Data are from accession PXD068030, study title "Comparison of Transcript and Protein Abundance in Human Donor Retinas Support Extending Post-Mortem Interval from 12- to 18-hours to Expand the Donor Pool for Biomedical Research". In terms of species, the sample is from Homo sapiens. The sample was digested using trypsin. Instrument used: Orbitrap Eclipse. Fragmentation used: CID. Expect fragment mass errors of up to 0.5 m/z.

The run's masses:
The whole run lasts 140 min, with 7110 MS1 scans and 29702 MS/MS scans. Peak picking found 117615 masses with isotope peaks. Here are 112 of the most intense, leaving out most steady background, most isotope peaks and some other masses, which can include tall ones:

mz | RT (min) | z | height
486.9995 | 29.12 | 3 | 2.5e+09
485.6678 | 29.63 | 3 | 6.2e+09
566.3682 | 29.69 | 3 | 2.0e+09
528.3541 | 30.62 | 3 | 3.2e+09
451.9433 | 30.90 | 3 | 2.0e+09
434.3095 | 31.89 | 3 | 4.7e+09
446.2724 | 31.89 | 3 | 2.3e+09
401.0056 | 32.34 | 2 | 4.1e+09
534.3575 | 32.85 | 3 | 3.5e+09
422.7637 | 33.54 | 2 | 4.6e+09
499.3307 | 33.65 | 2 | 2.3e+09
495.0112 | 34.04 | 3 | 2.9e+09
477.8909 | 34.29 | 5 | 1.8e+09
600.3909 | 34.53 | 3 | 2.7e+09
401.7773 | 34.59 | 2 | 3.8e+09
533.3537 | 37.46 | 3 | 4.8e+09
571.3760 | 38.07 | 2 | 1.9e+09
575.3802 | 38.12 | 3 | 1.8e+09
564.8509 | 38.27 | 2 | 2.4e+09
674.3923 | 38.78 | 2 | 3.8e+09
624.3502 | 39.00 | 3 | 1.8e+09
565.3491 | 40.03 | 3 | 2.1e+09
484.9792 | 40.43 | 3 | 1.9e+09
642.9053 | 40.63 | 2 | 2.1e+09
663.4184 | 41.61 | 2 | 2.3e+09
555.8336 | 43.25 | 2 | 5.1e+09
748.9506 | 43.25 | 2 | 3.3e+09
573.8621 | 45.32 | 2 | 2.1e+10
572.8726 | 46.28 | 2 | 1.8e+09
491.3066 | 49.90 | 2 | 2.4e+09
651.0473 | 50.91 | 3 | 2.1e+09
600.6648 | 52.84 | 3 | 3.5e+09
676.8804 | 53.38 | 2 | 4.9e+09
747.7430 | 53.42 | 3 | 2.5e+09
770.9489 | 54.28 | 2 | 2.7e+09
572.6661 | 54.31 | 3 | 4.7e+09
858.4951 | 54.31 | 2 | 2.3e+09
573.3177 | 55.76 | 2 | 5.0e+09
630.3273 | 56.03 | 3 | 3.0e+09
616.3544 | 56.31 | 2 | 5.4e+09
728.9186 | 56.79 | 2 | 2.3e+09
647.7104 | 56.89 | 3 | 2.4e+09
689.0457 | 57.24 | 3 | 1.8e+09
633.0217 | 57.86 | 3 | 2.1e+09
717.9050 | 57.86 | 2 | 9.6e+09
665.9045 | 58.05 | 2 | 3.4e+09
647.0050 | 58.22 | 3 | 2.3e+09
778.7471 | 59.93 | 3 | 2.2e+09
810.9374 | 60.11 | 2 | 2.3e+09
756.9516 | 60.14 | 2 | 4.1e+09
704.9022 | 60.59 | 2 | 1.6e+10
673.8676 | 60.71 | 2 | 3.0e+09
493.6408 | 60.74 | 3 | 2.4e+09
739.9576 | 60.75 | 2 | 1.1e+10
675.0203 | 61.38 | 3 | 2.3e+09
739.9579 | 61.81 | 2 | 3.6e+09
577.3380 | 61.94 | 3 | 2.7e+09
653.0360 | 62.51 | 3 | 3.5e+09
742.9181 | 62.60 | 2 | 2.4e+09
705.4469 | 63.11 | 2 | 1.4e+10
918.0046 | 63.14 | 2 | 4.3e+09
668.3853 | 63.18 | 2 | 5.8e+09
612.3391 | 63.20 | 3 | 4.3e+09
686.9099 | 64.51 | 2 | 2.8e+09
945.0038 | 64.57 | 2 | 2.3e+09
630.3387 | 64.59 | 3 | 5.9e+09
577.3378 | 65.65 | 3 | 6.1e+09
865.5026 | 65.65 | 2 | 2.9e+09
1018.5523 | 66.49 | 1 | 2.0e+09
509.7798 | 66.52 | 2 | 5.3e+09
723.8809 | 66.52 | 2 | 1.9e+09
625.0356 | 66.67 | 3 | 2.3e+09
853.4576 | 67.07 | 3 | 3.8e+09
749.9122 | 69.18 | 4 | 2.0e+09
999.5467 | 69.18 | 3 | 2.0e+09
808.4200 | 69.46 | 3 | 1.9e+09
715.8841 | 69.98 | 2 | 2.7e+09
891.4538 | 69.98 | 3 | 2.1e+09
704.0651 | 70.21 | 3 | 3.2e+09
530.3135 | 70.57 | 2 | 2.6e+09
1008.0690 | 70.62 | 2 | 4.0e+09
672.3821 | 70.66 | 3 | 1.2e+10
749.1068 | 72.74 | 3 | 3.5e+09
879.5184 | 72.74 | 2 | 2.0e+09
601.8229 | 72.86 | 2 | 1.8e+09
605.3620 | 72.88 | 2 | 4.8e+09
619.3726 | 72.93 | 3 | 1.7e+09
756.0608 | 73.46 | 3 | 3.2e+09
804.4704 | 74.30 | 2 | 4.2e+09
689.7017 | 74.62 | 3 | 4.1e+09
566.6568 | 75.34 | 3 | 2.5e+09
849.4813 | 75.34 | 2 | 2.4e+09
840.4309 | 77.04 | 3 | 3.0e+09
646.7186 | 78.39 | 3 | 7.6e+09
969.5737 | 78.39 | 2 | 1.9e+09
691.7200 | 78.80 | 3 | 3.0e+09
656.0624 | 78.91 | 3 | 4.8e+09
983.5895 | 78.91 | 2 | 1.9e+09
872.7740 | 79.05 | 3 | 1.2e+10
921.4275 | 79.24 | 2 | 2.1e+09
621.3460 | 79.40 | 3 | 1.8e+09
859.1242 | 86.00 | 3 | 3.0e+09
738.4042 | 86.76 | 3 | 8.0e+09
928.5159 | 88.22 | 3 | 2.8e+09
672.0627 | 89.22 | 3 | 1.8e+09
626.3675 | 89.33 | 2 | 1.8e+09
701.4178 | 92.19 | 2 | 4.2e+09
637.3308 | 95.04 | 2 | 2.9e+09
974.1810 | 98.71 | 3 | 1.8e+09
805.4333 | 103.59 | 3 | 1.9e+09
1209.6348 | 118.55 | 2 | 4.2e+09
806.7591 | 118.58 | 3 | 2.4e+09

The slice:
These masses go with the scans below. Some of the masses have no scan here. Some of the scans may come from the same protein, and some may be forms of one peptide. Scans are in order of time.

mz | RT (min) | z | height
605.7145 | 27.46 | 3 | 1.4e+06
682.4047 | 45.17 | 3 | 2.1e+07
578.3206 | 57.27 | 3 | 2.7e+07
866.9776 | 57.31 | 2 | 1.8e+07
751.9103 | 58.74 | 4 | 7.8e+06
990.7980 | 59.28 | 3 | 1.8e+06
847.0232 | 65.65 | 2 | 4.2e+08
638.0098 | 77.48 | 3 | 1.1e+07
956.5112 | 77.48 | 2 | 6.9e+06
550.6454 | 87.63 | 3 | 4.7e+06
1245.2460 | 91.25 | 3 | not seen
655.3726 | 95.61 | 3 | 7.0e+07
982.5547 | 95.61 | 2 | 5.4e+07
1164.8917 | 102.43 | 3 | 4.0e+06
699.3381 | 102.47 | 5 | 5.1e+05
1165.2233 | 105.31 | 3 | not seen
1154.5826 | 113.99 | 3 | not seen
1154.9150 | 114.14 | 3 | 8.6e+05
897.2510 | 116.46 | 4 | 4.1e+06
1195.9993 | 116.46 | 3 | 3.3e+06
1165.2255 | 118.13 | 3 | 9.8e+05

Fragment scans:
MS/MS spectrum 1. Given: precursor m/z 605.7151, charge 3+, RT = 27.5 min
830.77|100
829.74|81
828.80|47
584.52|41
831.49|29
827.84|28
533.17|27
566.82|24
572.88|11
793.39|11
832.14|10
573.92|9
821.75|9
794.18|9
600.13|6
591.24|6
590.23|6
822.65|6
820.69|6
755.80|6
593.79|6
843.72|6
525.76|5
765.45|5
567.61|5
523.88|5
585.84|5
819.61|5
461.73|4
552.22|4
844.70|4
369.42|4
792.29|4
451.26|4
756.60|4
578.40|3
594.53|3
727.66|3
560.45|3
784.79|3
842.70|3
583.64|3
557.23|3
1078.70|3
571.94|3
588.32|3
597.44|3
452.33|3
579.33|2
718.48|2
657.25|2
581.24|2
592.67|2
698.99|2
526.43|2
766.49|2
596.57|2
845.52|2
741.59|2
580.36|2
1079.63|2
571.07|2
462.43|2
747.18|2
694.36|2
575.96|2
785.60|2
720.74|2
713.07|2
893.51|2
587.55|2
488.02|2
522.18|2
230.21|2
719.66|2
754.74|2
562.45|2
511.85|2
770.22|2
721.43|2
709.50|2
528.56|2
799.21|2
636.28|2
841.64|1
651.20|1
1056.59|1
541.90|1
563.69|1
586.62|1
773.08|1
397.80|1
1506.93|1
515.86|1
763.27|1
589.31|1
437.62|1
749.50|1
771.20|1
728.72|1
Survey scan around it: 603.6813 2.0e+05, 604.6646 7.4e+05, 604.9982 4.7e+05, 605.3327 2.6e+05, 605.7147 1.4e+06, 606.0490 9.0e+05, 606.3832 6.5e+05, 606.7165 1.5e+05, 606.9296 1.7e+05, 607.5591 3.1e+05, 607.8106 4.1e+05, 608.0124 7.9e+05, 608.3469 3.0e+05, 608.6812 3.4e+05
Peak identities: nothing assigned
Proposed peptide: unknown

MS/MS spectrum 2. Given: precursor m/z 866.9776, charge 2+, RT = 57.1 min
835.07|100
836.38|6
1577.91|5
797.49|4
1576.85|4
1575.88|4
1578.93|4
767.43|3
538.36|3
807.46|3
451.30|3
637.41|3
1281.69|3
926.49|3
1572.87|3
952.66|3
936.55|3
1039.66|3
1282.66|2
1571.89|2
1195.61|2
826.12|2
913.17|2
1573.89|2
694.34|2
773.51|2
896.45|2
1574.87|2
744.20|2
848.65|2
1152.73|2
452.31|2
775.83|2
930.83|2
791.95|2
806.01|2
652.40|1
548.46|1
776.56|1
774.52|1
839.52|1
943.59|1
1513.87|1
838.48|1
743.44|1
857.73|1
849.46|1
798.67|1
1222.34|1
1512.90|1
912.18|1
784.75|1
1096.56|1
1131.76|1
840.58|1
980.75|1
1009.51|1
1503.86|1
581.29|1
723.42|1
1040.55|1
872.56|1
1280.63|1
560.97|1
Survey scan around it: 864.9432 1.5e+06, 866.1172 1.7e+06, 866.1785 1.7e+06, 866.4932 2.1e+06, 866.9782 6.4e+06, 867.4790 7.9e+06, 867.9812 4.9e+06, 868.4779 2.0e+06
Peak identities:
y1: 451.30
y2: 538.36
y3: 637.41
y4: 797.49
y5: 926.49
y6: 1039.66
y8: 1281.69
b3: 694.34
b4: 807.46
b5: 936.55
b6: 1096.56
b7: 1195.61
b8: 1282.66
y4 isotope: 798.67
y6 isotope: 1040.55
Proposed peptide: [+304.2071]-M[+15.9949]ELLEC[+57.0215]VSK[+304.2071] (0.90)

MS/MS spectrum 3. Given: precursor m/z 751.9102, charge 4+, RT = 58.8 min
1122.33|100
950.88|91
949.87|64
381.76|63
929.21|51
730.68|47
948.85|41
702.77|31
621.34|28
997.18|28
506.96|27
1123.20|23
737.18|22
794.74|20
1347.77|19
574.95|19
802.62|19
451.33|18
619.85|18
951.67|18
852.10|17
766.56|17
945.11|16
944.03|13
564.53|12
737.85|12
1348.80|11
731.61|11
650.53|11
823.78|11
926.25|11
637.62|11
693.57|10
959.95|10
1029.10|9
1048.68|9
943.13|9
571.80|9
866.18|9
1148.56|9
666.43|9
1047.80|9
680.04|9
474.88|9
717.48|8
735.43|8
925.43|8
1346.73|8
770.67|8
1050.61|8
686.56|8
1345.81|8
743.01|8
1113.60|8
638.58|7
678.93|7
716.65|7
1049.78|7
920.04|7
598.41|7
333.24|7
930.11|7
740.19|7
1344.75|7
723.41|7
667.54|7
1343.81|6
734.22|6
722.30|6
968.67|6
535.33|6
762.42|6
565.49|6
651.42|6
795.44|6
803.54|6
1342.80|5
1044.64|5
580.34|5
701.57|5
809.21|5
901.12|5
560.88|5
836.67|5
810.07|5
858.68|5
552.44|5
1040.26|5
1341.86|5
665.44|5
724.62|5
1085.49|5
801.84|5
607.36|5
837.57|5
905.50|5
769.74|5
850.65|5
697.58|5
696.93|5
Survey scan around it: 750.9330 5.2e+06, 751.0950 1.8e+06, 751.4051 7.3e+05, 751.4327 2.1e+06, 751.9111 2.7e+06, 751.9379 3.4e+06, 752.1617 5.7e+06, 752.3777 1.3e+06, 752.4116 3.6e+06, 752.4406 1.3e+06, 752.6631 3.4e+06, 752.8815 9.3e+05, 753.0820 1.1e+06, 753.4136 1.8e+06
Peak identities:
y1: 451.33
y2: 580.34
y3^2: 506.96
y4^2: 564.53
y7^2: 766.56
y8^2: 823.78
y10^2: 929.21
y10^3: 619.85
y12^2: 1029.10
y14^2: 1122.33
b3: 762.42
b3^2: 381.76
b5^2: 474.88
b7: 1148.56
b7^2: 574.95
b9^2: 680.04
b10^2: 737.85
b12^2: 866.18
b14^2: 997.18
Proposed peptide: [+304.2071]-WRN[+0.9840]GETVPIDEQFDK[+304.2071]EK[+304.2071] (0.90) / [+304.2071]-WR[+0.9840]NGETVPIDEQFDK[+304.2071]EK[+304.2071] (0.05)

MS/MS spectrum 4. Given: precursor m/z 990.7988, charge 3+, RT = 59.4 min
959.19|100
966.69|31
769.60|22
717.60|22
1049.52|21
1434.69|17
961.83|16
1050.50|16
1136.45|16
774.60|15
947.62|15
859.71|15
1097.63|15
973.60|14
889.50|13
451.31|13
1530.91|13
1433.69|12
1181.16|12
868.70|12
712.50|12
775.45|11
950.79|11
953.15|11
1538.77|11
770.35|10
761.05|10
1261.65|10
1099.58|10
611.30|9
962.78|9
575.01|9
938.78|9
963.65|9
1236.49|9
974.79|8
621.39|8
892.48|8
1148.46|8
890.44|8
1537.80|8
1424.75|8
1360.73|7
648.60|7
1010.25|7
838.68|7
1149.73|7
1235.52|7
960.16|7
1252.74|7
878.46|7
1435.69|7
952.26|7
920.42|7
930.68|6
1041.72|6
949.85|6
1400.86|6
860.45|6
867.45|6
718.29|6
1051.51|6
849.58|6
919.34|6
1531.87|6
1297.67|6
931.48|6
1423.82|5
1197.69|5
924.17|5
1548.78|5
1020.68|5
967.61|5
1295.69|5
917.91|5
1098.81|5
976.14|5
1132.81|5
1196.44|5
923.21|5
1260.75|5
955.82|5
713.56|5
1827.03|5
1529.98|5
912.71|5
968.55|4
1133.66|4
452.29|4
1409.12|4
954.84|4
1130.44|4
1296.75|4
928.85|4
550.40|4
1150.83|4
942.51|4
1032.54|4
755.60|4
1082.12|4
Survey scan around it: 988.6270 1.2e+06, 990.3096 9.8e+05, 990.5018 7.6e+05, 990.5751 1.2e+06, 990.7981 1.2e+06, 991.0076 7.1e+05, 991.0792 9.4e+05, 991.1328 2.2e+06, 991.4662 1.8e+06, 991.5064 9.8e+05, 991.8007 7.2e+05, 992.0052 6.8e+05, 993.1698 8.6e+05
Peak identities:
y1: 451.31
y2: 611.30
y4: 889.50
y5: 1049.52
y6: 1235.52
y8: 1433.69
y8^2: 717.60
y12^2: 976.14
b6: 1020.68
b7^2: 575.01
b8: 1295.69
b9: 1423.82
b9^2: 712.50
b10: 1537.80
b10^2: 769.60
b12^2: 868.70
b13^2: 961.83
b14^2: 1041.72
b17^2: 1260.75
b12-H2O^2: 859.71
y9^2 or y3: 774.60
y1 isotope: 452.29
y4 isotope: 890.44
y5 isotope: 1050.50
b8 isotope: 1296.75
Proposed peptide: [+304.2071]-HSFQDTQFQNPTWC[+57.0215]DYC[+57.0215]K[+304.2071] (0.99)

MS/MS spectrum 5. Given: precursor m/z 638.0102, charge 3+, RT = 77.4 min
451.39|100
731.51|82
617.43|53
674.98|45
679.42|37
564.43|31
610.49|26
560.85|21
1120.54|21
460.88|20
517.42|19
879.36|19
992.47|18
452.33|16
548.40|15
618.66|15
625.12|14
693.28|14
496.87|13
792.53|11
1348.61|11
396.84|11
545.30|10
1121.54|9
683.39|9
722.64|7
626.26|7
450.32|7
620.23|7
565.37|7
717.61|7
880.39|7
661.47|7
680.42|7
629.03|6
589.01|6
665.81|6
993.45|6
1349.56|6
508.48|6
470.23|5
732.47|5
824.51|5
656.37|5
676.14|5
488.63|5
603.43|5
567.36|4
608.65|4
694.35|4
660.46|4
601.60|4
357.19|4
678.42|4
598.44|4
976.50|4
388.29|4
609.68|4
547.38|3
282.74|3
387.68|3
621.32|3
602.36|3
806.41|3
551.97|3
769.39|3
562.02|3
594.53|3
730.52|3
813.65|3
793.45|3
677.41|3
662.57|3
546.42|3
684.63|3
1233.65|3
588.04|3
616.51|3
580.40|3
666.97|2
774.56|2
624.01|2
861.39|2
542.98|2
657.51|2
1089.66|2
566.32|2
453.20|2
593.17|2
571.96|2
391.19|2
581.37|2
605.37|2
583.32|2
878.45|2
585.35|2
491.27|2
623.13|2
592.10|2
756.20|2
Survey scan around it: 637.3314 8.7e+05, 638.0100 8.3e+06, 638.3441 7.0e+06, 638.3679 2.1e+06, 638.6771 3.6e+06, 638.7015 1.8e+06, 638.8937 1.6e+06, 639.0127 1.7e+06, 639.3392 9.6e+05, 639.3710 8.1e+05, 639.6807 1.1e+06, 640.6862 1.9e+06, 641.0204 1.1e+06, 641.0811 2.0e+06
Peak identities:
y1: 451.39
y2: 564.43
y3: 679.42
y4: 792.53
y4^2: 396.84
y5^2: 460.88
y6^2: 517.42
y7^2: 610.49
b3: 391.19
b6: 693.28
b7: 879.36
b8: 992.47
b8^2: 496.87
b9: 1120.54
b9^2: 560.85
b10: 1233.65
b10^2: 617.43
b11: 1348.61
b12^2: 731.51
y3-H2O: 661.47
y4-H2O: 774.56
b7-H2O: 861.39
y1 isotope: 452.33
y3-H2O isotope: 662.57
y3 isotope: 680.42
b6 isotope: 694.35
y4 isotope: 793.45
b7 isotope: 880.39
b8 isotope: 993.45
b9 isotope: 1121.54
b11 isotope: 1349.56
Proposed peptide: FQDSSQWLQIDLK[+304.2071] (0.99)

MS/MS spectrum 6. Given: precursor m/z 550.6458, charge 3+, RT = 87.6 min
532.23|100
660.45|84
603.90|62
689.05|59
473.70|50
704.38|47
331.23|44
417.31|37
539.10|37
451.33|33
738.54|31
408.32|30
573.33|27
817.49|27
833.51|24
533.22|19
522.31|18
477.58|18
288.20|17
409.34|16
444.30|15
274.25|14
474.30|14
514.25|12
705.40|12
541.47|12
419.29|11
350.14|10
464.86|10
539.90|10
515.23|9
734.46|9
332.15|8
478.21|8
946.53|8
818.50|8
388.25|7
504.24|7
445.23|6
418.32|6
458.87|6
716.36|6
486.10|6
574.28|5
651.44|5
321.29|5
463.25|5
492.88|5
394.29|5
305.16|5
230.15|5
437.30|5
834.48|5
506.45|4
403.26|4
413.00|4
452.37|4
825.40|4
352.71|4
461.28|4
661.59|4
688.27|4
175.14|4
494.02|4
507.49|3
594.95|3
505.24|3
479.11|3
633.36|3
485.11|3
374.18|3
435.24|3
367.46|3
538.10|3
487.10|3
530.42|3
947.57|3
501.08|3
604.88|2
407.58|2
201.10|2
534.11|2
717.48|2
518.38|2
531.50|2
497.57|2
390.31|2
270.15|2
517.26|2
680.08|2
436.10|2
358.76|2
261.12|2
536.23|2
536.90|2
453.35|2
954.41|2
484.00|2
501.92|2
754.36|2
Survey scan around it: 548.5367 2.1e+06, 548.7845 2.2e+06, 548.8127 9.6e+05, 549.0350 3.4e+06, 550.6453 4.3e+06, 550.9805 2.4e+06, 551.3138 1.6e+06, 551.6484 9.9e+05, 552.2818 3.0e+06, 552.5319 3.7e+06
Peak identities:
y1: 175.14
y2: 274.25
y3: 331.23
y4: 444.30
y5: 573.33
y6: 704.38
y6^2: 352.71
y7: 817.49
b1: 419.29
b2: 518.38
b3: 633.36
b4: 734.46
b5: 833.51
b5^2: 417.31
b6: 946.53
b6^2: 473.70
b7^2: 539.10
b8^2: 603.90
b9^2: 660.45
b10^2: 689.05
b11^2: 738.54
b4-H2O: 716.36
b6-H2O^2: 464.86
y5 isotope: 574.28
y6 isotope: 705.40
y7 isotope: 818.50
b5 isotope: 834.48
b6 isotope: 947.57
Proposed peptide: [+304.2071]-NVDTVLMELGVR (0.99)

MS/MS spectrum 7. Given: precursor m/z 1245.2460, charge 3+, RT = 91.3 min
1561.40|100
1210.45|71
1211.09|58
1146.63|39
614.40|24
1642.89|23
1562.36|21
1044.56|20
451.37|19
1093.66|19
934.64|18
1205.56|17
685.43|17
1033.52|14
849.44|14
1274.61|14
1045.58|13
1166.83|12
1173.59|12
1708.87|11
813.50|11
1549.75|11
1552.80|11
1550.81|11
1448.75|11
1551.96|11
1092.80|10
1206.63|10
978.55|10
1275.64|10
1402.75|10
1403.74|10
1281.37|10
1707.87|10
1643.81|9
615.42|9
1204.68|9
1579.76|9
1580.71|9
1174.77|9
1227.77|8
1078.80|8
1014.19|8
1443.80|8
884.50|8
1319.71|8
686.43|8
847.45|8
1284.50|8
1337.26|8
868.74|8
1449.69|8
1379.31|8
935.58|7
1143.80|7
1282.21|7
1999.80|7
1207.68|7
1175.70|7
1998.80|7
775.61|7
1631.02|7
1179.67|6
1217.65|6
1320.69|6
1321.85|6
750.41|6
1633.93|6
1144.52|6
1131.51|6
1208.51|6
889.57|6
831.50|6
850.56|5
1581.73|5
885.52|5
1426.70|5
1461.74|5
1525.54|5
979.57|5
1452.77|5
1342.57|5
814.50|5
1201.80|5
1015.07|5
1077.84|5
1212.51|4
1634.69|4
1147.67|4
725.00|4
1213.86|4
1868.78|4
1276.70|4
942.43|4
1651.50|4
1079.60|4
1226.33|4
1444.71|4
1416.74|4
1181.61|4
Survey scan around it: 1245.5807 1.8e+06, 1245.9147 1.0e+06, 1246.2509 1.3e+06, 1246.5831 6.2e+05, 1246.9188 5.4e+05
Peak identities:
y1: 451.37
y2: 614.40
y3: 685.43
y4: 813.50
y5: 884.50
y6: 1044.56
y7: 1173.59
y8: 1274.61
y9: 1402.75
y10: 1549.75
y13^2: 1014.19
y15^2: 1143.80
b5: 750.41
b6: 849.44
b7: 978.55
b9: 1205.56
b10: 1319.71
b11: 1448.75
b12: 1579.76
b13: 1707.87
b14^2: 934.64
b15: 1998.80
b17^2: 1166.83
b19^2: 1281.37
b6-H2O: 831.50
b21-H2O^2: 1416.74
y2 isotope: 615.42
y3 isotope: 686.43
y4 isotope: 814.50
b6 isotope: 850.56
y5 isotope: 885.52
b7 isotope: 979.57
y6 isotope: 1045.58
y7 isotope: 1174.77
b9 isotope: 1206.63
y8 isotope: 1275.64
b10 isotope: 1320.69
y9 isotope: 1403.74
b11 isotope: 1449.69
y10 isotope: 1550.81
b12 isotope: 1580.71
b13 isotope: 1708.87
b15 isotope: 1999.80
Proposed peptide: [+304.2071]-EGTSAVENLNEMQC[+57.0215]MWFQTEC[+57.0215]AQAYK[+304.2071] (0.99)

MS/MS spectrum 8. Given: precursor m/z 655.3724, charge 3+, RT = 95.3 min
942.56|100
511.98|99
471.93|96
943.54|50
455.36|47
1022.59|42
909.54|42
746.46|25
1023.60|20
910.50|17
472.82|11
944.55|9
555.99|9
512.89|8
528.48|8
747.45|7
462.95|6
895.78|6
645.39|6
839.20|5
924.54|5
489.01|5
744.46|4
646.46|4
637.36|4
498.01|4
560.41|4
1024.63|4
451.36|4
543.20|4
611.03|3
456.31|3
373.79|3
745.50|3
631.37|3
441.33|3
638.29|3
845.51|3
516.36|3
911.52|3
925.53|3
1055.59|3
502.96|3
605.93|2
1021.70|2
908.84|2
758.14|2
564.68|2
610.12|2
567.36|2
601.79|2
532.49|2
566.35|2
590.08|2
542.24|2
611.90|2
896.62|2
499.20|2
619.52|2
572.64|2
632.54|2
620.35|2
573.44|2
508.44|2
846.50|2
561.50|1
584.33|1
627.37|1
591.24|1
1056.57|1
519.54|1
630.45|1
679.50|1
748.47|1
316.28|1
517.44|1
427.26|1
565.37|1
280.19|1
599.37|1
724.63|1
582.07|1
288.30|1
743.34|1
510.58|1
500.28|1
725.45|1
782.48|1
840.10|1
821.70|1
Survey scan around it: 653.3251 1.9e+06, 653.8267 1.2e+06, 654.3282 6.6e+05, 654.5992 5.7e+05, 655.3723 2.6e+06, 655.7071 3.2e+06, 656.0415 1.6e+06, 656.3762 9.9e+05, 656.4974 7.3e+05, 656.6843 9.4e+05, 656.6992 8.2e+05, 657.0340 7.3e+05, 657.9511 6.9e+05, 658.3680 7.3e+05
Peak identities:
y4: 516.36
y5: 645.39
y6: 744.46
y7: 845.51
y8: 942.56
y8^2: 471.93
y9: 1055.59
y9^2: 528.48
b3: 560.41
b4: 631.37
b5: 746.46
b6: 909.54
b6^2: 455.36
b7: 1022.59
b7^2: 511.98
b9^2: 611.03
y8-H2O: 924.54
y4 isotope: 517.44
b3 isotope: 561.50
b4 isotope: 632.54
b5 isotope: 747.45
y7 isotope: 846.50
b6 isotope: 910.50
y8 isotope: 943.54
b7 isotope: 1023.60
y9 isotope: 1056.57
Proposed peptide: [+304.2071]-IAAADYIPTVEDILR (0.99)

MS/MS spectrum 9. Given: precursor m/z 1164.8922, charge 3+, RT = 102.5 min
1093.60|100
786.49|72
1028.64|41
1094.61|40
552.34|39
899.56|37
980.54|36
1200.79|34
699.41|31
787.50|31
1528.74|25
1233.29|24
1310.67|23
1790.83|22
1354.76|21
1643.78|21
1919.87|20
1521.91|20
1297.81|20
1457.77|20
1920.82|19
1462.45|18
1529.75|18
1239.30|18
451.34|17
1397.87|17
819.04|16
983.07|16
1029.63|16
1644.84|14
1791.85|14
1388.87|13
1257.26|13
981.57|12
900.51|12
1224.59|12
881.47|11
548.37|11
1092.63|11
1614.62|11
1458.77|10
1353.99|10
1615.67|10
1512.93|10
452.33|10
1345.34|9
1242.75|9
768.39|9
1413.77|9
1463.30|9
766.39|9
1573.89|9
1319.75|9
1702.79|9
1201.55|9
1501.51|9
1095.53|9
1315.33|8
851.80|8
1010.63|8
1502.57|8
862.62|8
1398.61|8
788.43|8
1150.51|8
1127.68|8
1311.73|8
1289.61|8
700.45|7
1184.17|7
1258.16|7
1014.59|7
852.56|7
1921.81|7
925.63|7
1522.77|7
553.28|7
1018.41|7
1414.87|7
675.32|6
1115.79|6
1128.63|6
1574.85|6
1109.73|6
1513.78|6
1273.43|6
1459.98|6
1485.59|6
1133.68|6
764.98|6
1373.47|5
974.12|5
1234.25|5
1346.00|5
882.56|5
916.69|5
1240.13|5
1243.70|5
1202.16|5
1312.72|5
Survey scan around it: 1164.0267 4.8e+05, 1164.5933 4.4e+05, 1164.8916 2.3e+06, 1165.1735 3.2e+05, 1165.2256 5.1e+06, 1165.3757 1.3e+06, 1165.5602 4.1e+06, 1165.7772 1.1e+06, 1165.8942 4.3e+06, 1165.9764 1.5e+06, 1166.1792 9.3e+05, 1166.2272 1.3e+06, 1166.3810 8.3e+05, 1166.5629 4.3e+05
Peak identities:
y1: 451.34
y2: 552.34
y3: 699.41
y4: 786.49
y5: 899.56
y6: 1028.64
y7: 1127.68
y8: 1242.75
y10: 1413.77
y11: 1573.89
y12: 1702.79
y12^2: 851.80
y13^2: 925.63
y14^2: 983.07
y15^2: 1018.41
y18^2: 1200.79
y19^2: 1257.26
y23^2: 1485.59
b4: 766.39
b5: 881.47
b6: 980.54
b7: 1093.60
b8: 1150.51
b9: 1310.67
b10: 1457.77
b11: 1528.74
b12: 1643.78
b13: 1790.83
b14: 1919.87
b19^2: 1233.29
b21^2: 1353.99
b22^2: 1397.87
b24^2: 1521.91
y4-H2O: 768.39
y6-H2O: 1010.63
y7-H2O: 1109.73
y14-H2O^2: 974.12
b8-NH3: 1133.68
b21-H2O^2: 1345.34
b22-H2O^2: 1388.87
b20^2 or y20-H2O^2: 1297.81
b24-H2O^2 or y24-NH3^2: 1512.93
y2 isotope: 553.28
y3 isotope: 700.45
y4 isotope: 787.50
y5 isotope: 900.51
b6 isotope: 981.57
y6 isotope: 1029.63
b7 isotope: 1094.61
y7 isotope: 1128.63
y8 isotope: 1243.70
b9 isotope: 1311.73
y10 isotope: 1414.87
b10 isotope: 1458.77
b11 isotope: 1529.75
y11 isotope: 1574.85
b12 isotope: 1644.84
b13 isotope: 1791.85
b14 isotope: 1920.82
Proposed peptide: [+304.2071]-FAENDVIGC[+57.0215]FADFEC[+57.0215]GNDVELSFTK[+304.2071] (0.99)

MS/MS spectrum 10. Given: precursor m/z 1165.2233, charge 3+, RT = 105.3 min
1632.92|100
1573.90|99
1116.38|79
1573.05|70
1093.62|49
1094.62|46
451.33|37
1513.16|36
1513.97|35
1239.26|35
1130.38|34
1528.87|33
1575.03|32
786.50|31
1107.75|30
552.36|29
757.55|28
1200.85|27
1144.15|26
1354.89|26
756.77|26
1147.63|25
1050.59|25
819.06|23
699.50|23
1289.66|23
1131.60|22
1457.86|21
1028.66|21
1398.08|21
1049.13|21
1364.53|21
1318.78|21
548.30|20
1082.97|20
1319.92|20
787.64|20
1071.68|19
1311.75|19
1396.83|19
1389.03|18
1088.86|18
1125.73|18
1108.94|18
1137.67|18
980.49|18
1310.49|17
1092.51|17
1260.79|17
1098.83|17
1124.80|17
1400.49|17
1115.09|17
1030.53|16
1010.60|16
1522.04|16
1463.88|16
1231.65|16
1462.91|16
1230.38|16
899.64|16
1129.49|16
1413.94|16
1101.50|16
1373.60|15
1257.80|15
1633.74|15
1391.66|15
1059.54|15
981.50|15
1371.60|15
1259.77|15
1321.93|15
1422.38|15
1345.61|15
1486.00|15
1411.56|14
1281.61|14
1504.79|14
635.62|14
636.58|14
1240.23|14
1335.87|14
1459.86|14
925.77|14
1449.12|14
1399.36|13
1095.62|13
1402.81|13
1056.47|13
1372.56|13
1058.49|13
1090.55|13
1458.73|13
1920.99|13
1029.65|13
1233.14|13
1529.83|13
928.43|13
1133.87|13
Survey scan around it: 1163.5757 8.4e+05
Peak identities:
y1: 451.33
y2: 552.36
y3: 699.50
y4: 786.50
y5: 899.64
y6: 1028.66
y11: 1573.90
y13^2: 925.77
y16^2: 1092.51
y18^2: 1200.85
y23^2: 1486.00
b6: 980.49
b7: 1093.62
b10: 1457.86
b11: 1528.87
b19^2: 1233.14
y6-H2O: 1010.60
y4 isotope: 787.64
y6 isotope: 1029.65
b10 isotope: 1458.73
b11 isotope: 1529.83
y11 isotope: 1575.03
Proposed peptide: [+304.2071]-FAENDVIGC[+57.0215]FADFEC[+57.0215]GNDVELSFTK[+304.2071] at M+1 (0.35) / [+304.2071]-FAEN[+0.9840]DVIGC[+57.0215]FADFEC[+57.0215]GNDVELSFTK[+304.2071] (0.25) / [+304.2071]-FAENDVIGC[+57.0215]FADFEC[+57.0215]GN[+0.9840]DVELSFTK[+304.2071] (0.10)

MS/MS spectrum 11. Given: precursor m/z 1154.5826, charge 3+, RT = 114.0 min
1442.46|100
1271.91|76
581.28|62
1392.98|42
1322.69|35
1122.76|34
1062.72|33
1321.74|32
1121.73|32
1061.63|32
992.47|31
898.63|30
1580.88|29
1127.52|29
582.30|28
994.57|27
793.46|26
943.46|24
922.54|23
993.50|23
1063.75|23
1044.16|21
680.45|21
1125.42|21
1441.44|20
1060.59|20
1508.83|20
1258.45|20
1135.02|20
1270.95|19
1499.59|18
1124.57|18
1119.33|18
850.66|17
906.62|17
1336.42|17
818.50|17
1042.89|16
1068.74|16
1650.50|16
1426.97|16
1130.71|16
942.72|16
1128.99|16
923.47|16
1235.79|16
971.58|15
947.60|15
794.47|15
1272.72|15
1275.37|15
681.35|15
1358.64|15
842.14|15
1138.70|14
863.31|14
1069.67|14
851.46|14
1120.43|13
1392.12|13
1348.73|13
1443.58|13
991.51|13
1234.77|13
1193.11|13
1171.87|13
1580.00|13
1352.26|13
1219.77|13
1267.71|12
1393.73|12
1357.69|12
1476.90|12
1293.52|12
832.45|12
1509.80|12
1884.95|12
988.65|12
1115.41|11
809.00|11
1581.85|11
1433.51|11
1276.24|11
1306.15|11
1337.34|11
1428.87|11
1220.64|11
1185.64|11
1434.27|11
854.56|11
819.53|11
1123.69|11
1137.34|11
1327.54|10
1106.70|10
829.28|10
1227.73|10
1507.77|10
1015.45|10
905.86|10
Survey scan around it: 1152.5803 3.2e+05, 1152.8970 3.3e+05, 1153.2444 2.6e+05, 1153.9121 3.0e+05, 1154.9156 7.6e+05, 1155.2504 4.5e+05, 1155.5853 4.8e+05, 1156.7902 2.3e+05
Peak identities:
y4: 581.28
y5: 680.45
y6: 793.46
y7: 922.54
y8: 993.50
y9: 1121.73
y10: 1234.77
y12: 1507.77
y21^2: 1258.45
y22^2: 1322.69
b5: 818.50
b6: 947.60
b7: 1060.59
b14^2: 942.72
b20^2: 1270.95
b23^2: 1441.44
b25^2: 1580.00
y4 isotope: 582.30
y6 isotope: 794.47
b5 isotope: 819.53
y7 isotope: 923.47
Proposed peptide: [+304.2071]-TVEAIEIDC[+57.0215]YNSLAAC[+57.0215]LLQAELVNYER (0.90)

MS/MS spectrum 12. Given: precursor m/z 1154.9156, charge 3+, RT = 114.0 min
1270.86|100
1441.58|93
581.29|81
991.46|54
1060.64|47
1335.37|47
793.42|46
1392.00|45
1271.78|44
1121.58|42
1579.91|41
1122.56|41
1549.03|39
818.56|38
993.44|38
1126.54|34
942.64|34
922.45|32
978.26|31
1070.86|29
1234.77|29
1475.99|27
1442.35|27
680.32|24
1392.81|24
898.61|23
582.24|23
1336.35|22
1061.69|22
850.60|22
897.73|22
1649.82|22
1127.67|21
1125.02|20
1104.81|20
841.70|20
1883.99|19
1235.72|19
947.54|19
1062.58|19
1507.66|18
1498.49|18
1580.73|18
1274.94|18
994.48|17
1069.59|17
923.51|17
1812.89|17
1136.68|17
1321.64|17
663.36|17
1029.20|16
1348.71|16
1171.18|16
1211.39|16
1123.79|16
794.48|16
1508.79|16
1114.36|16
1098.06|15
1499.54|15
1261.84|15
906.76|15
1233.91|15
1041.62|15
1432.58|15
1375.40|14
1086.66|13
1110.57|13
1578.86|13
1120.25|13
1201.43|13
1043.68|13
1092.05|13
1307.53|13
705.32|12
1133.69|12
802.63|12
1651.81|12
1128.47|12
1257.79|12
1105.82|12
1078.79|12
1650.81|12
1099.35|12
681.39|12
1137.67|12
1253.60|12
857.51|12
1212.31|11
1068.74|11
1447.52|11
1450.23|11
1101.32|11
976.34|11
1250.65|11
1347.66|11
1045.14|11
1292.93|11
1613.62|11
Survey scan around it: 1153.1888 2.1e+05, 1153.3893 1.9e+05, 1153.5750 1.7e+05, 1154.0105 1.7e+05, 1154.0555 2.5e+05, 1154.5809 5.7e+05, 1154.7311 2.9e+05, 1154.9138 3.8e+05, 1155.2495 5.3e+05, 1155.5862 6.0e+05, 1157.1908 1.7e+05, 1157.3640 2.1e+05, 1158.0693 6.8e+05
Peak identities:
y4: 581.29
y5: 680.32
y6: 793.42
y7: 922.45
y8: 993.44
y9: 1121.58
y10: 1234.77
y11: 1347.66
y12: 1507.66
y13: 1578.86
y14: 1649.82
b4: 705.32
b5: 818.56
b6: 947.54
b7: 1060.64
b13: 1812.89
b14: 1883.99
b14^2: 942.64
b15^2: 978.26
b18^2: 1171.18
b20^2: 1270.86
b21^2: 1335.37
b22^2: 1392.00
b23^2: 1441.58
b24^2: 1498.49
b25^2: 1579.91
y5-NH3: 663.36
y4 isotope: 582.24
y5 isotope: 681.39
y6 isotope: 794.48
y7 isotope: 923.51
y8 isotope: 994.48
b7 isotope: 1061.69
y10 isotope: 1235.72
y12 isotope: 1508.79
y14 isotope: 1650.81
Proposed peptide: [+304.2071]-TVEAIEIDC[+57.0215]YNSLAAC[+57.0215]LLQAELVNYER at M+1 (0.99)

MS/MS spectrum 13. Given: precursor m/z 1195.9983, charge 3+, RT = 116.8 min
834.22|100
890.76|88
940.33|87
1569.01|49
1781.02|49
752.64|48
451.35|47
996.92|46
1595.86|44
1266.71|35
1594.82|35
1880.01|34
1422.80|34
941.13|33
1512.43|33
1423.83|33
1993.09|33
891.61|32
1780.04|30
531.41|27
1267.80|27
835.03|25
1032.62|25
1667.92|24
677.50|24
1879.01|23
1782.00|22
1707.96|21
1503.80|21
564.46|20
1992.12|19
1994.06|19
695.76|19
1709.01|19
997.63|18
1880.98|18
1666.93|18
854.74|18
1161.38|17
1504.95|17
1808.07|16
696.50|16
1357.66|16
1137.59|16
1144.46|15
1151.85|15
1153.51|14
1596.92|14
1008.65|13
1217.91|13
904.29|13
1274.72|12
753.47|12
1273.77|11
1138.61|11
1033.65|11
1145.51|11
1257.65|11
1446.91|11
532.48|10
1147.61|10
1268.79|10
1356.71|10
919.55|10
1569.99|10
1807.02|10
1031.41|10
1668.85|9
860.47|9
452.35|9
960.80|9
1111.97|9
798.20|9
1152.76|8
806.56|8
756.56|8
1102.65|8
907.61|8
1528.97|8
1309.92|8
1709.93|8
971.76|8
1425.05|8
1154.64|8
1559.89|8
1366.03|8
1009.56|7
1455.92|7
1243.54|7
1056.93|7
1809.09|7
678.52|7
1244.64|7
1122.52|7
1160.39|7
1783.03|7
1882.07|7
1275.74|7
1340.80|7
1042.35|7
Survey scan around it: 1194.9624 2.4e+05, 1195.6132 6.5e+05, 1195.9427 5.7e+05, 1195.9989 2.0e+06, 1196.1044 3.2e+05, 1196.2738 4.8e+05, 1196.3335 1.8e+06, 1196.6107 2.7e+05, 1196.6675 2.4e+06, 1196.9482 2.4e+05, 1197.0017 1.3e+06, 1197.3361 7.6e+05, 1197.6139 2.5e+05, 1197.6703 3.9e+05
Peak identities:
y1: 451.35
y2: 564.46
y3: 677.50
y4: 806.56
y5: 907.61
y6: 1008.65
y7: 1137.59
y8: 1266.71
y10: 1422.80
y12: 1594.82
y12^2: 798.20
y13: 1707.96
y13^2: 854.74
y14: 1807.02
y14^2: 904.29
y15^2: 960.80
y16^2: 1042.35
b2: 531.41
b4: 756.56
b5: 919.55
b6: 1032.62
b8: 1275.74
b10: 1503.80
b10^2: 752.64
b11: 1666.93
b12: 1780.04
b13: 1879.01
b13^2: 940.33
b14: 1992.12
b14^2: 996.92
b8-H2O: 1257.65
b18-H2O^2: 1151.85
y1 isotope: 452.35
b2 isotope: 532.48
y3 isotope: 678.52
y6 isotope: 1009.56
b6 isotope: 1033.65
y7 isotope: 1138.61
y8 isotope: 1267.80
y10 isotope: 1423.83
b10 isotope: 1504.95
y13 isotope: 1709.01
Proposed peptide: [+304.2071]-LLPQYLDQDLYIVIN[+0.9840]GGVEETTELLK[+304.2071] (0.90)

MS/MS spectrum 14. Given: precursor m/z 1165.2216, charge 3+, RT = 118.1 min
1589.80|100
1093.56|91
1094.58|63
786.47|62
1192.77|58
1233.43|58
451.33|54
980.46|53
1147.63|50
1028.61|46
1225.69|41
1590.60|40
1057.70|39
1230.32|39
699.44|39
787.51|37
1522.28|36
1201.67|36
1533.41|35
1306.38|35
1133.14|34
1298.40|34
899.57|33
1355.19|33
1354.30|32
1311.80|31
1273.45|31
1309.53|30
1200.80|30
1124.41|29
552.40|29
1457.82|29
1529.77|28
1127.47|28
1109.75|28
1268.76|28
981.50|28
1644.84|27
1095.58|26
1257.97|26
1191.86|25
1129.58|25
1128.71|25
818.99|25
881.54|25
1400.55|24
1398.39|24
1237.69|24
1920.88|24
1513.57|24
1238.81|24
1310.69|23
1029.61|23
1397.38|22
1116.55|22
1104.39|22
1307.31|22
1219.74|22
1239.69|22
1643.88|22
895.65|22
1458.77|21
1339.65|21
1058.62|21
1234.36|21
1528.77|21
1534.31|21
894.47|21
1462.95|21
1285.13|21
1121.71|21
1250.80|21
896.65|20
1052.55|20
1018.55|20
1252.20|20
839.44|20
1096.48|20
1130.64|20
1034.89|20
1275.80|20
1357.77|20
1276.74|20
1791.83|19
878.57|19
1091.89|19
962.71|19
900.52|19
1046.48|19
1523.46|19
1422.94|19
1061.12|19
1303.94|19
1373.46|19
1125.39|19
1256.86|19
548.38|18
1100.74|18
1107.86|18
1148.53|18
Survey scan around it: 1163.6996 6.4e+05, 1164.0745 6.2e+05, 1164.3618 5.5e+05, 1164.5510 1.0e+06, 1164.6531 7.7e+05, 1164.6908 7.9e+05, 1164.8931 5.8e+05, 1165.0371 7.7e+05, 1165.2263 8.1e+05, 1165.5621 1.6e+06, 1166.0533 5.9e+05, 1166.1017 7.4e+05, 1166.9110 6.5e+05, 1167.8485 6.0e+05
Against scan 9, the neutral mass is about 0.99 Da heavier. The peaks in common include scan 9's y1, y2, y3, y4, y5, y6, y15^2 and y18^2.
Peak identities:
y1: 451.33
y2: 552.40
y3: 699.44
y4: 786.47
y5: 899.57
y6: 1028.61
y15^2: 1018.55
y16^2: 1091.89
y18^2: 1200.80
y20^2: 1306.38
b11: 1529.77
b12: 1644.84
b13: 1791.83
b14: 1920.88
b19^2: 1233.43
b20^2: 1298.40
b22^2: 1398.39
y5-H2O: 881.54
y8-NH3: 1225.69
y4 isotope: 787.51
y5 isotope: 900.52
y6 isotope: 1029.61
Proposed peptide: [+304.2071]-FAEN[+0.9840]DVIGC[+57.0215]FADFEC[+57.0215]GNDVELSFTK[+304.2071] (0.60) / [+304.2071]-FAENDVIGC[+57.0215]FADFEC[+57.0215]GN[+0.9840]DVELSFTK[+304.2071] (0.15)

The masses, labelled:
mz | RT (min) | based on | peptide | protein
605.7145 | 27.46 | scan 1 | not assigned | -
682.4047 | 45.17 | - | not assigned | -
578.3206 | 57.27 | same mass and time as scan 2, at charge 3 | [+304.2071]-M[+15.9949]ELLEC[+57.0215]VSK[+304.2071] | RS1
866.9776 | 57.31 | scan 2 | [+304.2071]-M[+15.9949]ELLEC[+57.0215]VSK[+304.2071] | RS1
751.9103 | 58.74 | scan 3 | [+304.2071]-WRN[+0.9840]GETVPIDEQFDK[+304.2071]EK[+304.2071] (site uncertain) | KIF5B
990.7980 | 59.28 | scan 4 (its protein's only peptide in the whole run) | [+304.2071]-HSFQDTQFQNPTWC[+57.0215]DYC[+57.0215]K[+304.2071] | PDZD8 (rests on one peptide)
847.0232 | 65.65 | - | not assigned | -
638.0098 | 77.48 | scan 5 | FQDSSQWLQIDLK[+304.2071] | RS1
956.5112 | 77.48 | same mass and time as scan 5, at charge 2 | FQDSSQWLQIDLK[+304.2071] | RS1
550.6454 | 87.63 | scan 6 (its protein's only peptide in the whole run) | [+304.2071]-NVDTVLMELGVR | EXOC5 (rests on one peptide)
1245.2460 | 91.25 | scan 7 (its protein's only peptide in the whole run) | [+304.2071]-EGTSAVENLNEMQC[+57.0215]MWFQTEC[+57.0215]AQAYK[+304.2071] | NAA15 (rests on one peptide)
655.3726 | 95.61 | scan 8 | [+304.2071]-IAAADYIPTVEDILR | GNAZ
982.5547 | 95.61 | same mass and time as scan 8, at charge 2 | [+304.2071]-IAAADYIPTVEDILR | GNAZ
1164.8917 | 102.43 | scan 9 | [+304.2071]-FAENDVIGC[+57.0215]FADFEC[+57.0215]GNDVELSFTK[+304.2071] | HNRNPUL1
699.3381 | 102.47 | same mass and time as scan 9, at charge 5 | [+304.2071]-FAENDVIGC[+57.0215]FADFEC[+57.0215]GNDVELSFTK[+304.2071] | HNRNPUL1
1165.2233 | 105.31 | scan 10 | [+304.2071]-FAENDVIGC[+57.0215]FADFEC[+57.0215]GNDVELSFTK[+304.2071] at M+1 (only a guess) | HNRNPUL1, if the peptide is right
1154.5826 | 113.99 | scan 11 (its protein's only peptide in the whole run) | [+304.2071]-TVEAIEIDC[+57.0215]YNSLAAC[+57.0215]LLQAELVNYER | TTC9 (rests on one peptide)
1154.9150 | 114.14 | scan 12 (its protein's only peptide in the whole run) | [+304.2071]-TVEAIEIDC[+57.0215]YNSLAAC[+57.0215]LLQAELVNYER at M+1 | TTC9 (rests on one peptide)
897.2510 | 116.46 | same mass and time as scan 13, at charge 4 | [+304.2071]-LLPQYLDQDLYIVIN[+0.9840]GGVEETTELLK[+304.2071] | ALDH3A2
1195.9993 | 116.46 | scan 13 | [+304.2071]-LLPQYLDQDLYIVIN[+0.9840]GGVEETTELLK[+304.2071] | ALDH3A2
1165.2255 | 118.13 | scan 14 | [+304.2071]-FAEN[+0.9840]DVIGC[+57.0215]FADFEC[+57.0215]GNDVELSFTK[+304.2071] (uncertain) | HNRNPUL1, if the peptide is right

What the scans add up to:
- Scans 2 and 5: 2 peptides of Retinoschisin (RS1, O15537). These scans cover residues 116-128 and 214-222 of its 224 residues.